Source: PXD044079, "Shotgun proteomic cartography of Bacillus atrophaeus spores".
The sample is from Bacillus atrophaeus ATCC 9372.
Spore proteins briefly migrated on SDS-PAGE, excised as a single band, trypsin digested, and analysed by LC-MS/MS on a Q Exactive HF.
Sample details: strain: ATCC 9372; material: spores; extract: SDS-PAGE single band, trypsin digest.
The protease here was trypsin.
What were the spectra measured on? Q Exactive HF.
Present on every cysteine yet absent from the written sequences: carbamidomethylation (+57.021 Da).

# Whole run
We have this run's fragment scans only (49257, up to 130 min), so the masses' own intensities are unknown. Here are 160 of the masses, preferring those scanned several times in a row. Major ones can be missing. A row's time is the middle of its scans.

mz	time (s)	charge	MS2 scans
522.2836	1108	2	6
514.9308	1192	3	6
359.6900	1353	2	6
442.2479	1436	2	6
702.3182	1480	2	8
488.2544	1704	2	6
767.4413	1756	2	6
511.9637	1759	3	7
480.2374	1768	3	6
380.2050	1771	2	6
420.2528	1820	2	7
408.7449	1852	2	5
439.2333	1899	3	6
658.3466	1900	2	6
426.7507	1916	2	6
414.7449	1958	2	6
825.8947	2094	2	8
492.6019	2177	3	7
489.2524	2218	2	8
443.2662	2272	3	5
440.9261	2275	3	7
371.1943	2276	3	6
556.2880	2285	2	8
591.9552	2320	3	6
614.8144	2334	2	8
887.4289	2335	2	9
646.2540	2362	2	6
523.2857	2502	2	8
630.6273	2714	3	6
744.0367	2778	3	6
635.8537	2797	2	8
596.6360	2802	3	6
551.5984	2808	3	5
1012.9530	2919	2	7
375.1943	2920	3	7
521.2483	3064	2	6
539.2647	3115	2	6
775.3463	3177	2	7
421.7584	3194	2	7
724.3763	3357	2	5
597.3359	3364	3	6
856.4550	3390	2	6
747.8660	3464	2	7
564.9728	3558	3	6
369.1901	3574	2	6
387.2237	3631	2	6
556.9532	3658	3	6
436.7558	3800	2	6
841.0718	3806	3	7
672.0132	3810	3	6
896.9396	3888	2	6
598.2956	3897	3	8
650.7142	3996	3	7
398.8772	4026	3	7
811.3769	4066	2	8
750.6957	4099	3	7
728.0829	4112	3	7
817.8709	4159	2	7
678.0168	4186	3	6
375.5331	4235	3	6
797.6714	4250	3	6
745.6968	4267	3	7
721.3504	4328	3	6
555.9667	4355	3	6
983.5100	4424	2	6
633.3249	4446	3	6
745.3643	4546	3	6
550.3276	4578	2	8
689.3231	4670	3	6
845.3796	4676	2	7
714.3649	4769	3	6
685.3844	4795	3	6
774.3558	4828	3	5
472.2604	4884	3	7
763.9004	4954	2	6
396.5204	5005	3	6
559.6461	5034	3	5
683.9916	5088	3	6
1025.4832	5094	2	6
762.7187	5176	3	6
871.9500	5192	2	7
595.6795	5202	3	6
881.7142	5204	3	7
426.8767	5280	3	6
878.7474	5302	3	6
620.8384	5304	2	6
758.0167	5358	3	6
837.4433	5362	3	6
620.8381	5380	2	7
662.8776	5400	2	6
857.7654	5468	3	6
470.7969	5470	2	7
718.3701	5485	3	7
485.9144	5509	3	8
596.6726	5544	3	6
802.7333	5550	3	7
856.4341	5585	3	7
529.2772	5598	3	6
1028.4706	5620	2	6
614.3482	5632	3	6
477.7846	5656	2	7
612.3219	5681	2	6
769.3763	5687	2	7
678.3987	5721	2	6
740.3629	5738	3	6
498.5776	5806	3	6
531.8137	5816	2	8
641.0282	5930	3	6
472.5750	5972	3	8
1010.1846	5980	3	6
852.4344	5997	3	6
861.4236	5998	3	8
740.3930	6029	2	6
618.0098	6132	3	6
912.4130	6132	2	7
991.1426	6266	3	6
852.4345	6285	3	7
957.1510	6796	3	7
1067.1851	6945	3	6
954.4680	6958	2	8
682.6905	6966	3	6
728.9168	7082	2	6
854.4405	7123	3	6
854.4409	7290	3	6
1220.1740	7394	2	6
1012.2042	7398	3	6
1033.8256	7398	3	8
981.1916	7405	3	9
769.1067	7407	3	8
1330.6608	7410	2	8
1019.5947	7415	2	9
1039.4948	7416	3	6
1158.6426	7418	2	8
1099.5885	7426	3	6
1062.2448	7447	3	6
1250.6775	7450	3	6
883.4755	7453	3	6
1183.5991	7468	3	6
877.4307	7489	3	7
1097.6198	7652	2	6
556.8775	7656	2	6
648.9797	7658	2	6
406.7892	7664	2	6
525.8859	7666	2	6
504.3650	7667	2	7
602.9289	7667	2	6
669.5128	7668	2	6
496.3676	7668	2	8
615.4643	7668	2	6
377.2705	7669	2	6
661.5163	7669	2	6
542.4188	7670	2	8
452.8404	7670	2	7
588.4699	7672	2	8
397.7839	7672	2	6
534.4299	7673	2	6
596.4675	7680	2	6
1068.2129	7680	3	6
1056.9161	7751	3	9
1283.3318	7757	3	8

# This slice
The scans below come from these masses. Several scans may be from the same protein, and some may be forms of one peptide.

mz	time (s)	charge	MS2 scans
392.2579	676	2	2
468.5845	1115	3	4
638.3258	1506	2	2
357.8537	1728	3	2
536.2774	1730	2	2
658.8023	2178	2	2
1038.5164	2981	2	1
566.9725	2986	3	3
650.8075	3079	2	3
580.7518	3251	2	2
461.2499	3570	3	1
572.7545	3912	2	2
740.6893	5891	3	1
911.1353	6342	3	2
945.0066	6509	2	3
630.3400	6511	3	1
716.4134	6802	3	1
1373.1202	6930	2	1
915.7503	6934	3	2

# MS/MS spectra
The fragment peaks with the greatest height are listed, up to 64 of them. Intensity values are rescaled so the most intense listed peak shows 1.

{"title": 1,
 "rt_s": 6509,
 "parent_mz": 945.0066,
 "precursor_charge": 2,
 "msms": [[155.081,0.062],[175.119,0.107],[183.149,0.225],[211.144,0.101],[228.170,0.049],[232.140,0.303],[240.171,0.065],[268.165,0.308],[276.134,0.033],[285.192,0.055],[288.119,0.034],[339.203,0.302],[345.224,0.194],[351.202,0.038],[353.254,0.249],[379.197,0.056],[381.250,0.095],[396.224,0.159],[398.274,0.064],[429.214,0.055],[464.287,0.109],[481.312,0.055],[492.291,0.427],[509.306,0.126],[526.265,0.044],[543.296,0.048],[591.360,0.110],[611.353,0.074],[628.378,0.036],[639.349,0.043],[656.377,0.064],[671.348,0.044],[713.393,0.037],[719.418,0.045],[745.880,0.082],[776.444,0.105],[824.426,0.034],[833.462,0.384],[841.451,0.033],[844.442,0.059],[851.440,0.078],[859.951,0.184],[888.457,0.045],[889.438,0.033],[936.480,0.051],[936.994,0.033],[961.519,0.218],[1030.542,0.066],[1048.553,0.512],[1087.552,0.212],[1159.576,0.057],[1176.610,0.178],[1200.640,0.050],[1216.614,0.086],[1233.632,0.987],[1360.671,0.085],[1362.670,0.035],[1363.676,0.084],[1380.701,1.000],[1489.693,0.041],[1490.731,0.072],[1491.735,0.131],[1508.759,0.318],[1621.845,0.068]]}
Possible peptides:
1. LGPLQFGQSQGGQVFLGR - secure
Matched peaks: y(13) (1380.701), y(12) (1233.632), y(10) (1048.553), y(4) (492.291), y(8) (833.462), y(14) (1508.759), b(3) (268.165), y(2) (232.140), internal-PLQ (339.203), a(4) (353.254), internal-PL-CO (183.149), y(9) (961.519), y(3) (345.224), y(16)++ (859.951), y(11) (1176.610), internal-GPLQ (396.224), y(14)-NH3 (1491.735), b(5) (509.306), y(5) (591.360), y(1) (175.119), y(7) (776.444), internal-PL (211.144), b(4) (381.250), y(12)-NH3 (1216.614), y(13)-NH3 (1363.676), y(14)-H2O++ (745.880), y(16)-NH3++ (851.440), y(15) (1621.845), y(10)-H2O (1030.542), a(3) (240.171), b(6) (656.377), internal-GP (155.081), y(11)-NH3 (1159.576), a(5) (481.312), internal-PLQFG (543.296), y(17)++ (888.457), y(6) (719.418), internal-PLQFGQ (671.348), b(6)-NH3 (639.349), b(7) (713.393), a(6) (628.378), b(8)-NH3 (824.426), internal-QF (276.134), b(8) (841.451)

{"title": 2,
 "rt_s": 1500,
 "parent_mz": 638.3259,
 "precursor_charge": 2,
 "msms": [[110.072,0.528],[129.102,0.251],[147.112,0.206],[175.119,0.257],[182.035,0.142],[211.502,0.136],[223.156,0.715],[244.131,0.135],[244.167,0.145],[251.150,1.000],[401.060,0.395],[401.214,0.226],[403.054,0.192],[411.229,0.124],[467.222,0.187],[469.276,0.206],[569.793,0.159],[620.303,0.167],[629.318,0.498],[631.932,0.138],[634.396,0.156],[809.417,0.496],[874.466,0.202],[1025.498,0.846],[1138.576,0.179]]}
Possible peptides:
1. HLTDHGTLPER - secure
Matched peaks: b(2) (251.150), y(9) (1025.498), a(2) (223.156), imm. H (110.072), parent-H2O++ (629.318), y(7) (809.417), y(1) (175.119), y(3) (401.214), b(4) (467.222), y(10) (1138.576), y(10)++ (569.793)

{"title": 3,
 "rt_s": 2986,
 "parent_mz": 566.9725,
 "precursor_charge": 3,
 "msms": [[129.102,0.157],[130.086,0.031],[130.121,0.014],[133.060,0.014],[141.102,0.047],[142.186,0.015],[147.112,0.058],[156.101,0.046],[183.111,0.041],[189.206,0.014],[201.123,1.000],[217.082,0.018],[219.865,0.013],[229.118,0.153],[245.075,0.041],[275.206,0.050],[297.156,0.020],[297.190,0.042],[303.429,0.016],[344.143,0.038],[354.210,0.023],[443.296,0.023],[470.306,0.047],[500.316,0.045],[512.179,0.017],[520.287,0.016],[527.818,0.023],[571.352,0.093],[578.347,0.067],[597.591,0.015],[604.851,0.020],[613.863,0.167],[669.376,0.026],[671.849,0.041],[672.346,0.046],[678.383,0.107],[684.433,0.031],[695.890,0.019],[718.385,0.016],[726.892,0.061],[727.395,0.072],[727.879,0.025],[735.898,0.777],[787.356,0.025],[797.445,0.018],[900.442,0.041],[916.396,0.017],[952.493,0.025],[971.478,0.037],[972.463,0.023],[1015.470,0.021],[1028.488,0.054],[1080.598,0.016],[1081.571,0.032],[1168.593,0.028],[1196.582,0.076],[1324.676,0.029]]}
Possible peptides:
1. DIDEATDRVIAGPAKK - secure
Matched peaks: a(2) (201.123), y(14)++ (735.898), y(12)++ (613.863), y(1)-H2O (129.102), b(2) (229.118), y(13)++ (678.383), y(6) (571.352), y(14)-H2O++ iso1 (727.395), y(11)++ (578.347), y(14)-H2O++ (726.892), y(1) (147.112), y(2) (275.206), y(9)++ (470.306), y(5) (500.316), internal-PAK (297.190), internal-DE (245.075), b(3) (344.143), y(7) (684.433), y(1)-NH3 (130.086), y(13)-H2O++ (669.376), y(4) (443.296), y(10)++ (527.818), internal-GPAK (354.210), b(9) (1015.470), y(12)-H2O++ (604.851), internal-AGPA (297.156), internal-TD (217.082), b(8) (916.396)

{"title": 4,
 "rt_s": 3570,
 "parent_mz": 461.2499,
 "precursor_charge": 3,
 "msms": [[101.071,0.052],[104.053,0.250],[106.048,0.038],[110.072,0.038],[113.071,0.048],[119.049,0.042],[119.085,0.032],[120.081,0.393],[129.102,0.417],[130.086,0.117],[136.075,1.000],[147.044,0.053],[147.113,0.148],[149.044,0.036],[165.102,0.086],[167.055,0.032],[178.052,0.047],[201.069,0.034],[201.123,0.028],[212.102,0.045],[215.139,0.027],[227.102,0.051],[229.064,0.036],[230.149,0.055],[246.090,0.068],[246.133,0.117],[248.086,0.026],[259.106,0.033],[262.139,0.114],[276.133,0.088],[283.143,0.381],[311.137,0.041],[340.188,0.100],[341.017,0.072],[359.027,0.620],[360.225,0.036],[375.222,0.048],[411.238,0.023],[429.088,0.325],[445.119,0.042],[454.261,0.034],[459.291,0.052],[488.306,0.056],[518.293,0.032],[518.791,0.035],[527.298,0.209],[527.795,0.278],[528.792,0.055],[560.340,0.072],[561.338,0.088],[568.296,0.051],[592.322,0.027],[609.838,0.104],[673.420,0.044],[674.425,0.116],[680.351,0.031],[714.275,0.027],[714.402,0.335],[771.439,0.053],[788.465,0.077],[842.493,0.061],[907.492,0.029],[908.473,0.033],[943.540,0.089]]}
Possible peptides:
1. YFQTKPELLDK - secure
Matched peaks: imm. Y (136.075), y(1)-H2O (129.102), imm. F (120.081), a(2) (283.143), y(6) (714.402), y(9)-NH3++ (527.795), y(9)-H2O++ (527.298), y(1) (147.113), y(1)-NH3 (130.086), y(2) (262.139), y(10)++ (609.838), internal-PEL (340.188), y(8) (943.540), internal-FQ (276.133), y(7) (842.493), y(4) (488.306), internal-TK (230.149), imm. Q (101.071), internal-PELLD (568.296), internal-PE (227.102), y(3) (375.222), b(2) (311.137)

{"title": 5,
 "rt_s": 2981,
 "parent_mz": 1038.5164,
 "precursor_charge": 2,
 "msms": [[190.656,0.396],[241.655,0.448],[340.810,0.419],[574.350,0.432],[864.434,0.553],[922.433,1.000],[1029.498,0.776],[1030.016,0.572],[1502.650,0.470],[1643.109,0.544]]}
Possible peptides:
1. FSDDHEKSDDVKVNILSK - uncertain
Matched peaks: parent-H2O++ (1029.498), parent-NH3++ (1030.016), b(13) (1502.650), y(5) (574.350)

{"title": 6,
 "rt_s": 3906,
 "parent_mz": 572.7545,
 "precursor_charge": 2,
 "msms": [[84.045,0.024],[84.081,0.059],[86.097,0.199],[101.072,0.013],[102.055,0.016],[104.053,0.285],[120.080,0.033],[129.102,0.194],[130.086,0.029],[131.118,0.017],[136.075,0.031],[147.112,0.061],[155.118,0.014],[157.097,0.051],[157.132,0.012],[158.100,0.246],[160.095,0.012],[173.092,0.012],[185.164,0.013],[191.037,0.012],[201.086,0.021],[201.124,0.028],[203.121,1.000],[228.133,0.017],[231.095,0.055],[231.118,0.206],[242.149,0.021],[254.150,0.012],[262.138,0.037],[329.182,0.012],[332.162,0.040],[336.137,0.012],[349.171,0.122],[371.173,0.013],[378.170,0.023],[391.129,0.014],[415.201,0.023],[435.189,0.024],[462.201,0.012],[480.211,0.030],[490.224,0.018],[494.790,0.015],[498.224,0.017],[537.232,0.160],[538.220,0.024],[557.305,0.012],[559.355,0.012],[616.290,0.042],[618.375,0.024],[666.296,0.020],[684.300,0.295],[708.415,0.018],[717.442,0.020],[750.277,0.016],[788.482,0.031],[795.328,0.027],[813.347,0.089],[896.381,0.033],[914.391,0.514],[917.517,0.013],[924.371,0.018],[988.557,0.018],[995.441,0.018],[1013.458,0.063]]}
Possible peptides:
1. MVTEFGMSDK - secure
Matched peaks: a(2) (203.121), y(8) (914.391), y(6) (684.300), imm. M (104.053), b(2) (231.118), y(1)-H2O (129.102), y(5) (537.232), y(3) (349.171), y(7) (813.347), y(9) (1013.458), y(1) (147.112), imm. K-NH3 (84.081), internal-TE (231.095), b(3) (332.162), y(2) (262.138), y(8)-H2O (896.381), imm. F (120.080), y(4) (480.211), y(1)-NH3 (130.086), internal-VT (201.124), y(7)-H2O (795.328), internal-TEFG (435.189), imm. E-H2O (84.045), y(6)-H2O (666.296), y(9)-H2O (995.441), y(9)-H2O++ (498.224), imm. E (102.055), internal-GMSD (391.129), internal-FGM (336.137), y(4)-H2O (462.201)

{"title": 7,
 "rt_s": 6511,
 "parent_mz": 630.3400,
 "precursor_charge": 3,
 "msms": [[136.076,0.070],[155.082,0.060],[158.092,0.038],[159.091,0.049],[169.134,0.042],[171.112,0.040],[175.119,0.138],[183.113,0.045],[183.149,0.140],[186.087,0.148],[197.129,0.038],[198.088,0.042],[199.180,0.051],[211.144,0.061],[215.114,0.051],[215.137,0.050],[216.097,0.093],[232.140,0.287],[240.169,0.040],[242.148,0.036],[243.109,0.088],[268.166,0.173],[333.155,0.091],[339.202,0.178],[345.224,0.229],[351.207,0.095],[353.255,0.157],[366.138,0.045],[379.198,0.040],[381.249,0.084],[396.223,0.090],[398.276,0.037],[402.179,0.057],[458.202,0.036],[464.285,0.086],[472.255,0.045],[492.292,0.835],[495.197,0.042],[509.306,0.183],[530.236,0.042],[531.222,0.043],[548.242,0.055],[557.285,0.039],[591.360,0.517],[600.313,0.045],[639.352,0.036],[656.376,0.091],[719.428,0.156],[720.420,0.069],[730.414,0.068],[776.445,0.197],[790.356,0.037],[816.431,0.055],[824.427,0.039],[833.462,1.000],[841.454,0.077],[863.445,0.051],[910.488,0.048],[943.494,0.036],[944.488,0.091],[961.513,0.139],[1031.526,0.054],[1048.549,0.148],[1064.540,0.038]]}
The same neutral mass as scan 1, in a different charge state and at about the same time. Shared peaks include scan 1's y(3), y(4), y(5), y(6), y(7), y(8), y(9) and y(10).
Possible peptides:
1. LGPLQFGQSQGGQVFLGR - secure
Matched peaks: y(8) (833.462), y(4) (492.292), y(5) (591.360), y(2) (232.140), y(3) (345.224), y(7) (776.445), b(5) (509.306), internal-PLQ (339.202), b(3) (268.166), a(4) (353.255), y(6) (719.428), y(10) (1048.549), internal-GQ (186.087), internal-PL-CO (183.149), y(9) (961.513), y(1) (175.119), internal-QS (216.097), y(9)-NH3 (944.488), internal-QFG (333.155), b(6) (656.376), internal-GPLQ (396.223), internal-QGG (243.109), b(4) (381.249), b(8) (841.454), internal-PL (211.144), internal-GP (155.082), y(8)-NH3 (816.431), y(10)-NH3 (1031.526), y(2)-NH3 (215.114), b(9)-H2O (910.488), internal-QS-H2O (198.088), a(3) (240.169), b(2) (171.112), b(8)-NH3 (824.427), y(1)-NH3 (158.092), internal-LQ (242.148), b(6)-NH3 (639.352)

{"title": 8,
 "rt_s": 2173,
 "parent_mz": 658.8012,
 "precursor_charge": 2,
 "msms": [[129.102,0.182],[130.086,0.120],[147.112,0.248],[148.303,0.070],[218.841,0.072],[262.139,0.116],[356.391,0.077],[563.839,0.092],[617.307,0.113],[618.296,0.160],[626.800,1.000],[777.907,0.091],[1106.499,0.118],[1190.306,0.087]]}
Possible peptides:
1. RMVTEFGM(ox)SDK - favoured
2. RM(ox)VTEFGMSDK - outside chance
Positional isomers that this scan does not fully resolve.
Matched peaks for the leading candidate: parent-CH4SO++ (626.800), y(1) (147.112), y(1)-H2O (129.102), y(1)-NH3 (130.086), b(10)-CH4SO (1106.499), y(2) (262.139), b(5) (617.307)

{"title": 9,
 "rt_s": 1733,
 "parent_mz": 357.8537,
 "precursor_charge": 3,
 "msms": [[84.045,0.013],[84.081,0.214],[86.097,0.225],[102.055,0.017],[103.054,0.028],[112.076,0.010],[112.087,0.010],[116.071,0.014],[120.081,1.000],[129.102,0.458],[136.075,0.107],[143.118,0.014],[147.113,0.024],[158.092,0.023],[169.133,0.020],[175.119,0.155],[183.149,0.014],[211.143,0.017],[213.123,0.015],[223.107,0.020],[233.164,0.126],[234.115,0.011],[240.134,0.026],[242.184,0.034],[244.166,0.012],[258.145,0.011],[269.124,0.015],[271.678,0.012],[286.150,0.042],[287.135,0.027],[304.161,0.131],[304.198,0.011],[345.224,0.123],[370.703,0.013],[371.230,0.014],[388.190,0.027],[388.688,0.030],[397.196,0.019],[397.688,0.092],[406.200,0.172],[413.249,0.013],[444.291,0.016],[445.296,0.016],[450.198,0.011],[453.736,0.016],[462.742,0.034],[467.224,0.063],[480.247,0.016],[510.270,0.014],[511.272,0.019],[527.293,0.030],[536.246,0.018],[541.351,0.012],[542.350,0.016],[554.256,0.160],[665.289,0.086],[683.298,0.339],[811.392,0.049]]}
Possible peptides:
1. FIKESYER - secure
Matched peaks: imm. F (120.081), y(5) (683.298), imm. L/I (86.097), imm. K-NH3 (84.081), y(6)++ (406.200), y(4) (554.256), y(1) (175.119), y(2) (304.161), a(2) (233.164), imm. Y (136.075), y(6)-NH3++ (397.688), y(5)-H2O (665.289), y(3) (467.224), y(6) (811.392), y(2)-H2O (286.150), internal-IK (242.184), y(7)++ (462.742), y(2)-NH3 (287.135), internal-KE-H2O (240.134), y(1)-NH3 (158.092), y(6)-H2O++ (397.196), y(4)-H2O (536.246), imm. E (102.055), y(7)-H2O++ (453.736), internal-IKE (371.230), imm. E-H2O (84.045), internal-KE (258.145), y(3)++ (234.115), y(3)-NH3 (450.198), imm. R-NH3 (112.087)
Likely co-fragmented peptide: GQKVNPVGLR, 3+, precursor 356.55. Ions: y(3) (345.224), b(4) (413.249), y(4) (444.291), b(5) (527.293)

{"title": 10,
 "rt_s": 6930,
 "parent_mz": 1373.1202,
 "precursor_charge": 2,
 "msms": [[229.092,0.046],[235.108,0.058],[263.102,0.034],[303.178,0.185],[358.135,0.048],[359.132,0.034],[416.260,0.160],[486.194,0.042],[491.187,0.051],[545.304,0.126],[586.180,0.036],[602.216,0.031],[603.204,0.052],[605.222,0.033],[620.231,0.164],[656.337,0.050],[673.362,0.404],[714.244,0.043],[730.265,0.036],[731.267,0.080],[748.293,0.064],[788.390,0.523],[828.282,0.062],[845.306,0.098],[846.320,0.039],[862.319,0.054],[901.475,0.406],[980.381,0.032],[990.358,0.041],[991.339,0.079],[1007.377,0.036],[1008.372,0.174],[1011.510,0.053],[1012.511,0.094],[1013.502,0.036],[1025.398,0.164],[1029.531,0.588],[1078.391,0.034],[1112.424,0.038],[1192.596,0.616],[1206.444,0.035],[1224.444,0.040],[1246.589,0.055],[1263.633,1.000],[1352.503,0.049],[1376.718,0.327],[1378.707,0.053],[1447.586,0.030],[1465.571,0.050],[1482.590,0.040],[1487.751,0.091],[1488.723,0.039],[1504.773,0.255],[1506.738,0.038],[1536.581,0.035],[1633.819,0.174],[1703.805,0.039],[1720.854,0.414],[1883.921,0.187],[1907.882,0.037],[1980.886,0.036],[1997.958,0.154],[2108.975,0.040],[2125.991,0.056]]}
Possible peptides:
1. DFNNEQNYSEQIAYQIDQEIQR - secure
Matched peaks: y(10) (1263.633), y(9) (1192.596), y(8) (1029.531), y(6) (788.390), y(14) (1720.854), y(7) (901.475), y(5) (673.362), y(11) (1376.718), y(12) (1504.773), y(15) (1883.921), y(2) (303.178), b(8)-NH3 (1008.372), y(13) (1633.819), b(5) (620.231), b(8) (1025.398), y(3) (416.260), y(16) (1997.958), y(4) (545.304), b(7)-NH3 (845.306), y(8)-NH3 (1012.511), y(12)-NH3 (1487.751), b(6)-NH3 (731.267), b(6) (748.293), a(2) (235.108), b(5)-NH3 (603.204), b(4) (491.187), y(5)-NH3 (656.337), b(11)-NH3 (1352.503), internal-NNE (358.135), internal-NN (229.092), internal-NNEQ (486.194), y(17)-NH3 (2108.975), b(10)-NH3 (1224.444), b(9) (1112.424), b(8)-H2O (1007.377), b(2) (263.102), b(3)-H2O (359.132), b(5)-H2O (602.216)

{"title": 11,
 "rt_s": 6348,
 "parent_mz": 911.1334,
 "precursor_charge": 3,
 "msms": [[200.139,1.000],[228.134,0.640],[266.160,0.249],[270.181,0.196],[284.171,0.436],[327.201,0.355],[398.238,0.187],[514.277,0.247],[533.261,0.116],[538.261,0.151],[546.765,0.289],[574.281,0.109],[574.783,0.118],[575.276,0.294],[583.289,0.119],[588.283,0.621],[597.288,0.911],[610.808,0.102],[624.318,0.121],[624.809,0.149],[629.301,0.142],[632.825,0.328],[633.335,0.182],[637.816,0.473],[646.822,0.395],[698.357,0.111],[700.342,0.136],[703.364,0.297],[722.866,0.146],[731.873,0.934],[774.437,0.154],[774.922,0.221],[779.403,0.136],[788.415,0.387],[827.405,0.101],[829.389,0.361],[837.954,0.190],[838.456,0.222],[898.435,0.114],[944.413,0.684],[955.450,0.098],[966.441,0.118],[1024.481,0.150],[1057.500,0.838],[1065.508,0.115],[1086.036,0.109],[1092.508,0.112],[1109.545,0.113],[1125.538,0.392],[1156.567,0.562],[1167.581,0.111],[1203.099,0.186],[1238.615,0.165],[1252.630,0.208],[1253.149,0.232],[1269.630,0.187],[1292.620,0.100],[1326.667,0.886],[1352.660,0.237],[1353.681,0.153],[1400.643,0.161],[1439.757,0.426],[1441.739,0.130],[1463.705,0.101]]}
Possible peptides:
1. NIVAYHEAGHTVIGLVLDEADMVHK - secure
Matched peaks: a(2) (200.139), b(14)++ (731.873), b(11)++ (597.288), y(12) (1326.667), y(9) (1057.500), y(8) (944.413), b(2) (228.134), b(11)-H2O++ (588.283), y(10) (1156.567), b(12)-H2O++ (637.816), y(2) (284.171), y(13) (1439.757), b(12)++ (646.822), b(15)++ (788.415), y(7) (829.389), b(3) (327.201), b(13)++ (703.364), b(10)++ (546.765), y(2)-H2O (266.160), y(4) (514.277), b(16)++ iso1 (838.456), y(23)++ (1252.630), internal-VIG (270.181), b(16)++ (837.954), y(11) (1269.630), b(4) (398.238), y(22)++ (1203.099), b(10)-NH3++ (538.261), b(14)-H2O++ (722.866), y(5) (629.301), b(15)-H2O++ (779.403), y(6) (700.342), b(8) (898.435), b(21)++ (1109.545), b(10) (1092.508), y(21)++ (1167.581), b(6) (698.357), y(20)++ (1086.036), b(7) (827.405), b(12) (1292.620), b(9) (955.450)

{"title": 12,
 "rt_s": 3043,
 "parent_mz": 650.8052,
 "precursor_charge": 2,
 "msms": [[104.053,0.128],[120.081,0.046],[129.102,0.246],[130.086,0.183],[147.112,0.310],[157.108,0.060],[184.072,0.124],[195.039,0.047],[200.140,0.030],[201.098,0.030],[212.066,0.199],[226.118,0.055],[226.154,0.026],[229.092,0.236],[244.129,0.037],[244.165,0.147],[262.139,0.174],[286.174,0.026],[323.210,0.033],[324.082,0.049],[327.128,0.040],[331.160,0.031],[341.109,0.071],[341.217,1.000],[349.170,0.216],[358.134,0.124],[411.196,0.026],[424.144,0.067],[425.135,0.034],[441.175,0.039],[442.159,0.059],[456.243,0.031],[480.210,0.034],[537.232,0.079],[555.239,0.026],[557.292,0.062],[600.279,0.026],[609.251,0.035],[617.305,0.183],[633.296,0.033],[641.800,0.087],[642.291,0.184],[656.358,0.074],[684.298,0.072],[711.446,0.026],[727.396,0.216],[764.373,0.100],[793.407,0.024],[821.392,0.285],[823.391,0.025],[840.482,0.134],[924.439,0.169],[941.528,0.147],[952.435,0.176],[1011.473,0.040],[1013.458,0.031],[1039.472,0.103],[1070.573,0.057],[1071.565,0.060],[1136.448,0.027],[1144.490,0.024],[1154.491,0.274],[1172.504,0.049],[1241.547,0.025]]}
Compared with scan 6, this peptide measures about 156.10 Da heavier. Shared peaks include scan 6's y(1), y(2), y(3), y(4), y(5), y(6) and y(9).
Possible peptides:
1. RMVTEFGMSDK - secure
Matched peaks: y(1) (147.112), b(7) (821.392), b(10) (1154.491), y(1)-H2O (129.102), y(3) (349.170), parent-NH3++ (642.291), b(5) (617.305), y(1)-NH3 (130.086), b(8) (952.435), y(2) (262.139), a(8) (924.439), imm. M (104.053), b(9) (1039.472), b(6) (764.373), parent-H2O++ (641.800), y(5) (537.232), y(6) (684.298), imm. F (120.081), a(9) (1011.473), y(2)-H2O (244.129), y(4) (480.210), y(3)-H2O (331.160), y(9) (1013.458), b(5)-NH3 (600.279), y(10) (1144.490)
Likely co-fragmented peptide: NNETLAVTDPPK, 2+, precursor 649.83. Ions: b(2) (229.092), y(2) (244.165), y(3) (341.217), b(3) (358.134), y(4) (456.243), y(5) (557.292), y(6) (656.358), y(7) (727.396), y(8) (840.482), y(9) (941.528), y(10) (1070.573)

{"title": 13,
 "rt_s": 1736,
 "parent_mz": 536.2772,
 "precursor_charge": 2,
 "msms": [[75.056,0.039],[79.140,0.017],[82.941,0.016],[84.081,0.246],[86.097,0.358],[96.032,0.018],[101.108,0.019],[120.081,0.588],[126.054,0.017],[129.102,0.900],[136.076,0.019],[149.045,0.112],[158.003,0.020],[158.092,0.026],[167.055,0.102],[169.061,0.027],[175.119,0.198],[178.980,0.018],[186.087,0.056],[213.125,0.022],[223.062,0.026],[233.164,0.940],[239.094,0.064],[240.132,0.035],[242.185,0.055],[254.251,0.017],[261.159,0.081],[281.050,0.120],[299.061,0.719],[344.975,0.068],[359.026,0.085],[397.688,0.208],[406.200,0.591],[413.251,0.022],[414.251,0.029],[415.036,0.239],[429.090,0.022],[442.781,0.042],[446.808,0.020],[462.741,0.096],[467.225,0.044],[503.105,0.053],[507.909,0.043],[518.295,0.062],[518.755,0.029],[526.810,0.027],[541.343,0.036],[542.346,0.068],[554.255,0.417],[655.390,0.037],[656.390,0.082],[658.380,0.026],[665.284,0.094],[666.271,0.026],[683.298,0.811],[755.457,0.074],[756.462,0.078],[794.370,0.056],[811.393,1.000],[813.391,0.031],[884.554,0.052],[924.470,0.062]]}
Same neutral mass as scan 9, at another charge and at about the same time. The peaks in common include that scan's y(1), y(3), y(4), y(5), y(6), y(6)++ and y(7)++.
Possible peptides:
1. FIKESYER - secure
Matched peaks: y(6) (811.393), a(2) (233.164), y(5) (683.298), y(6)++ (406.200), imm. F (120.081), y(4) (554.255), imm. L/I (86.097), imm. K-NH3 (84.081), y(6)-NH3++ (397.688), y(1) (175.119), y(7)++ (462.741), y(5)-H2O (665.284), b(2) (261.159), y(7) (924.470), b(4) (518.295), y(6)-NH3 (794.370), internal-IK (242.185), y(3) (467.225), y(1)-NH3 (158.092), y(5)-NH3 (666.271), imm. K (101.108), imm. Y (136.076)

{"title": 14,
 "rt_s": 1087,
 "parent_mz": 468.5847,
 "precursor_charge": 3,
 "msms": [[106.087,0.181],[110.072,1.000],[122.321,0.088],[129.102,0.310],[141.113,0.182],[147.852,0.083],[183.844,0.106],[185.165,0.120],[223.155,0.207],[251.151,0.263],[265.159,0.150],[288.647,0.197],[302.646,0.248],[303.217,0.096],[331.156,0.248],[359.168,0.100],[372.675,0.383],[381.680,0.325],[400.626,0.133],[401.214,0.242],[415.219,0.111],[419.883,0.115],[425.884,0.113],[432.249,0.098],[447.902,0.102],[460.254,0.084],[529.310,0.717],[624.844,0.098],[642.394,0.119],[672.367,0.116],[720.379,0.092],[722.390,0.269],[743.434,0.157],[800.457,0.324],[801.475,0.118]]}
Against scan 2, this peptide measures about 128.10 Da heavier. The peaks in common include scan 2's b(2). Moved by the same mass: scan 2's y(1) to 303.217 (y(2) here), y(3) to 529.310 (y(4) here).
Possible peptides:
1. HLTDHGTLPERK - secure
Matched peaks: imm. H (110.072), y(4) (529.310), b(7)-H2O++ (372.675), b(7)++ (381.680), y(7) (800.457), y(1)-H2O (129.102), b(2) (251.151), b(6)++ (331.156), b(5)++ (302.646), a(2) (223.155), y(6) (743.434), y(4)++ (265.159), y(5) (642.394), y(11)-H2O++ (624.844), y(2) (303.217), y(8)-H2O++ (460.254)

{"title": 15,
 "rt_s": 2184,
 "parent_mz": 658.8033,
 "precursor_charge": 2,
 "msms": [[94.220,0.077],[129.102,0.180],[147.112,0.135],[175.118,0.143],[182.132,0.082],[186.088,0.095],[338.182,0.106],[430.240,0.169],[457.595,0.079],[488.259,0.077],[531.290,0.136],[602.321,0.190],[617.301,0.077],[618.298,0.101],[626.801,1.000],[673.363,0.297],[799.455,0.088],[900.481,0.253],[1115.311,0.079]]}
Possible peptides:
1. RMVTEFGM(ox)SDK - probable
Matched peaks: parent-CH4SO++ (626.801), y(1)-H2O (129.102), y(1) (147.112), b(4) (488.259), b(5) (617.301)

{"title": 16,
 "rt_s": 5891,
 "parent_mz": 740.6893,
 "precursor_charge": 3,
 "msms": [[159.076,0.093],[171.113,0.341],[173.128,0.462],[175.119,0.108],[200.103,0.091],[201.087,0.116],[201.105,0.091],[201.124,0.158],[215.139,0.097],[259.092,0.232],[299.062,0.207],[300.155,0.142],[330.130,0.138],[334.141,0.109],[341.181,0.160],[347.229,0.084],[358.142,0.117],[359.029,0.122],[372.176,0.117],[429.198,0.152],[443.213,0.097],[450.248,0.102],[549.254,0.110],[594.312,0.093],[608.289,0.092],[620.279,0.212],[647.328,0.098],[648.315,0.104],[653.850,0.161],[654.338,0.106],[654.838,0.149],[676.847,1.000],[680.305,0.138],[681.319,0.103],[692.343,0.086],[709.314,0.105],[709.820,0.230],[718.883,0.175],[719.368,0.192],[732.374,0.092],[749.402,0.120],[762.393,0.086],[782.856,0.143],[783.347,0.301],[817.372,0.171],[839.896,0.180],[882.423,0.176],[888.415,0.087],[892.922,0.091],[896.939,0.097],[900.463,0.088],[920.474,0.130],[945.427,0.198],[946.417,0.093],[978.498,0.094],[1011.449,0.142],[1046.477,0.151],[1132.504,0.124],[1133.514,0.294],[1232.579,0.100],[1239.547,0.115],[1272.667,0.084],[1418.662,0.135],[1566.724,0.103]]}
Possible peptides:
1. VAEEIIFGEVSTGAHN(deam)DFQR - probable
Matched peaks: b(2) (171.113), y(14)++ (783.347), y(10) (1133.514), y(13)++ (709.820), y(8) (945.427), y(15)++ (839.896), y(6) (817.372), b(4) (429.198), y(9) (1046.477), b(3) (300.155), internal-AEE (330.130), y(5) (680.305), internal-EEI (372.176), internal-FGE (334.141), y(1) (175.119), y(12)++ (681.319), y(3) (450.248), y(11) (1232.579), internal-AEEI (443.213)

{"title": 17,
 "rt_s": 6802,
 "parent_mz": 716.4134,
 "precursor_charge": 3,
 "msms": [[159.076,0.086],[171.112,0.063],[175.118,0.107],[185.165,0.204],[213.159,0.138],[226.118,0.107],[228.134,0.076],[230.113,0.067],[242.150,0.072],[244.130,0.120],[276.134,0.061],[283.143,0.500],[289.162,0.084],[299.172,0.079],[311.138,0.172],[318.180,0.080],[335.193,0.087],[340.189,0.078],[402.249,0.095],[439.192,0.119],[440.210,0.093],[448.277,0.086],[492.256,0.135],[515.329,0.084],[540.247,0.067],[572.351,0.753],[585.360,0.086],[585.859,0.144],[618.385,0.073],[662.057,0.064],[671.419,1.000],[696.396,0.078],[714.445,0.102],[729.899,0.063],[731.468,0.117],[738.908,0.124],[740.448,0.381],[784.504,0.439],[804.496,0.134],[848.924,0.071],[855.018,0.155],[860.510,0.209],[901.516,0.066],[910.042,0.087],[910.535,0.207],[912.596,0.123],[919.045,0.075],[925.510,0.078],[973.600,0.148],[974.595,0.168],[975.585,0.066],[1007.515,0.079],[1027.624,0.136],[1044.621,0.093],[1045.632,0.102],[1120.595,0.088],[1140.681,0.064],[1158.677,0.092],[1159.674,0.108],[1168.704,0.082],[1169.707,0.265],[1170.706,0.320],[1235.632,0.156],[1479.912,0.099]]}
Against scan 4, this peptide measures about 765.49 Da heavier. The peaks in common include scan 4's b(2). Shifted by that mass: that scan's y(1) to 912.596 (y(9) here), y(2) to 1027.624 (y(10) here).
Possible peptides:
1. YFQTKPELLDKIVGLLGGR - secure
Matched peaks: y(7) (671.419), y(6) (572.351), a(2) (283.143), y(8) (784.504), y(14)++ (740.448), y(17)-NH3++ (910.535), internal-IV-CO (185.165), b(2) (311.138), b(10) (1235.632), y(16)++ (855.018), internal-IV (213.159), y(10) (1027.624), y(15)++ (804.496), b(12)++ (738.908), y(9) (912.596), internal-DK (244.130), b(3) (439.192), y(1) (175.118), y(4) (402.249), b(9) (1120.595), y(17)-H2O++ (910.042), y(3) (289.162), y(5) (515.329), b(8) (1007.515), internal-PELLDK (696.396), internal-PEL (340.189), internal-LGG (228.134), y(17)++ (919.045), internal-QT (230.113), b(4) (540.247), y(18)+++ (662.057), internal-GL (171.112), b(12)-H2O++ (729.899), internal-FQ (276.134)

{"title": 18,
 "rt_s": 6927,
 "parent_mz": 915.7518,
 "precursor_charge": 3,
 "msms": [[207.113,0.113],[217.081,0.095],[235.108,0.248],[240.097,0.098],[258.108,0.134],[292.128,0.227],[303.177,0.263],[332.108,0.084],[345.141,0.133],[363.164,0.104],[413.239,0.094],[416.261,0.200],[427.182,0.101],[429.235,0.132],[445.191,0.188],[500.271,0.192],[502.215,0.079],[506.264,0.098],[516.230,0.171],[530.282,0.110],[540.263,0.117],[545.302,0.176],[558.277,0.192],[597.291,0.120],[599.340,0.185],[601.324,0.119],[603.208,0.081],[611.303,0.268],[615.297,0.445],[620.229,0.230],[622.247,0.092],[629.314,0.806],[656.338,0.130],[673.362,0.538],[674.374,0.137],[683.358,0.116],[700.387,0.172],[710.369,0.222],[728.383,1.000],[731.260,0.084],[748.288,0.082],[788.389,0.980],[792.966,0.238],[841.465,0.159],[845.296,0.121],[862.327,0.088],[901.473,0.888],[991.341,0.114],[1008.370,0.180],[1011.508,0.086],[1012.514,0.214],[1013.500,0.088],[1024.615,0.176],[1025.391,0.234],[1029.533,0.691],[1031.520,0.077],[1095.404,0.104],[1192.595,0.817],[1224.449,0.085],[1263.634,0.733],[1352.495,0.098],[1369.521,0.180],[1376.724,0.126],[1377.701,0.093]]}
Same neutral mass as scan 10, in a different charge state and at about the same time. The peaks in common include scan 10's y(4), y(5), y(6), y(7), y(8), y(9), y(10) and y(11).
Possible peptides:
1. DFNNEQNYSEQIAYQIDQEIQR - secure
Matched peaks: y(6) (788.389), y(7) (901.473), y(9) (1192.595), y(10) (1263.634), y(8) (1029.533), y(5) (673.362), y(2) (303.177), a(2) (235.108), b(8) (1025.391), b(5) (620.229), internal-YQ (292.128), y(8)-NH3 (1012.514), y(3) (416.261), b(8)-NH3 (1008.370), b(11) (1369.521), y(4) (545.302), internal-EQ (258.108), internal-SEQ (345.141), y(5)-NH3 (656.338), y(11) (1376.724), b(7)-NH3 (845.296), internal-AYQ (363.164), b(9)-NH3 (1095.404), y(8)-H2O++ (506.264), internal-EQ-H2O (240.097), b(11)-NH3 (1352.495), internal-SE (217.081), b(7) (862.327), b(10)-NH3 (1224.449), b(6)-NH3 (731.260), b(6) (748.288), b(5)-NH3 (603.208)

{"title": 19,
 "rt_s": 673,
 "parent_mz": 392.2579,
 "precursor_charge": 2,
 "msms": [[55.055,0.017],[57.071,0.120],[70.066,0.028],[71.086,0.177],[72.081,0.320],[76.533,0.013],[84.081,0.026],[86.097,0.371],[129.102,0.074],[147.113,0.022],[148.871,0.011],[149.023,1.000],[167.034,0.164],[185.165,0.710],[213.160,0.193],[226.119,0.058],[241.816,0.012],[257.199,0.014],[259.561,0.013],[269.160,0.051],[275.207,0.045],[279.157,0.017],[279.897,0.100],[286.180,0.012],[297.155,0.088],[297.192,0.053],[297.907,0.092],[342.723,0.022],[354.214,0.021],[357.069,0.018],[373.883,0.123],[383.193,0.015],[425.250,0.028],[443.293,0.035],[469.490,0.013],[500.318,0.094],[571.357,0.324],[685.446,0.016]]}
Compared with scan 3, the neutral mass is about 915.39 Da lighter. The peaks in common include scan 3's y(1), y(2), y(4), y(5) and y(6).
Possible peptides:
1. VIAGPAKK - secure
Matched peaks: a(2) (185.165), imm. L/I (86.097), y(6) (571.357), imm. V (72.081), b(2) (213.160), y(5) (500.318), internal-AGPA (297.155), y(1)-H2O (129.102), internal-AGP (226.119), internal-PAK (297.192), y(2) (275.207), y(4) (443.293), imm. P (70.066), imm. K-NH3 (84.081), y(7)++ (342.723), y(1) (147.113), internal-GPAK (354.214), y(2)-H2O (257.199), y(6)++ (286.180)

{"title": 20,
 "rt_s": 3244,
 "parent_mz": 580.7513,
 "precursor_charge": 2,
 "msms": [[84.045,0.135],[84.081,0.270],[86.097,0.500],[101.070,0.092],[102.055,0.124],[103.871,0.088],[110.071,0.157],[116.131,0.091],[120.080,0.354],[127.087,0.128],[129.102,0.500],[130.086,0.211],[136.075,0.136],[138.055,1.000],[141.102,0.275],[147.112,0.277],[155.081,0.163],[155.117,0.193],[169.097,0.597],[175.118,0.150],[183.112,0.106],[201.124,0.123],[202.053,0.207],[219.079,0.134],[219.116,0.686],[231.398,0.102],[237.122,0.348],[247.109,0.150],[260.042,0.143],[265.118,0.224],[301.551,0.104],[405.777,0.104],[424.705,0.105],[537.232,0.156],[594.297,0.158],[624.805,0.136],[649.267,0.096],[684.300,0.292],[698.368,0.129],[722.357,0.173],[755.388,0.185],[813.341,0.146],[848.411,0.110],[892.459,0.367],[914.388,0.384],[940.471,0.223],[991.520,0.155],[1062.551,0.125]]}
Compared with scan 6, the neutral mass is about 15.99 Da heavier. The peaks in common include scan 6's y(1), y(5), y(6), y(7) and y(8). Moved by the same mass: scan 6's b(2) to 247.109.
Possible peptides:
1. M(ox)VTEFGMSDK - secure
Matched peaks: a(2) (219.116), y(1)-H2O (129.102), y(8) (914.388), imm. F (120.080), y(6) (684.300), y(1) (147.112), imm. K-NH3 (84.081), y(1)-NH3 (130.086), y(5) (537.232), b(2) (247.109), y(7) (813.341), imm. E-H2O (84.045), imm. E (102.055), b(2)-CH4SO (183.112)

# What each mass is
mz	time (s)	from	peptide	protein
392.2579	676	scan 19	VIAGPAKK	ftsH
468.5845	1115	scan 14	HLTDHGTLPERK	ftsH
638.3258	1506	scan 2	HLTDHGTLPER	ftsH
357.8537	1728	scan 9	FIKESYER	ftsH
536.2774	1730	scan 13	FIKESYER	ftsH
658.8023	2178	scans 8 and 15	RMVTEFGM(ox)SDK	ftsH
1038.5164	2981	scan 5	FSDDHEKSDDVKVNILSK (uncertain)	ftsH, if the peptide is right
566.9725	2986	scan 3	DIDEATDRVIAGPAKK	ftsH
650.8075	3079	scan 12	RMVTEFGMSDK	ftsH
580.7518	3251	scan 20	M(ox)VTEFGMSDK	ftsH
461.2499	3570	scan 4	YFQTKPELLDK	ftsH
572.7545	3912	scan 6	MVTEFGMSDK	ftsH
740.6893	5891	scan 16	VAEEIIFGEVSTGAHN(deam)DFQR	ftsH
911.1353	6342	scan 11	NIVAYHEAGHTVIGLVLDEADMVHK	ftsH
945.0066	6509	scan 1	LGPLQFGQSQGGQVFLGR	ftsH
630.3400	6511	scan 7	LGPLQFGQSQGGQVFLGR	ftsH
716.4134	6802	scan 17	YFQTKPELLDKIVGLLGGR	ftsH
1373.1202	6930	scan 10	DFNNEQNYSEQIAYQIDQEIQR	ftsH
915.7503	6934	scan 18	DFNNEQNYSEQIAYQIDQEIQR	ftsH

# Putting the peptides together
- Scans 1, 2, 3, 4, 6, 7, 8, 9, 10, 11, 12, 13, 14, 15, 16, 17, 18, 19 and 20: 13 peptides of ATP-dependent zinc metalloprotease FtsH (ftsH, A0ABN3ZFS3). These scans cover residues 393-408, 418-442, 464-502, 509-567 and 599-610 of its 639 residues. Scan 5 may belong here too.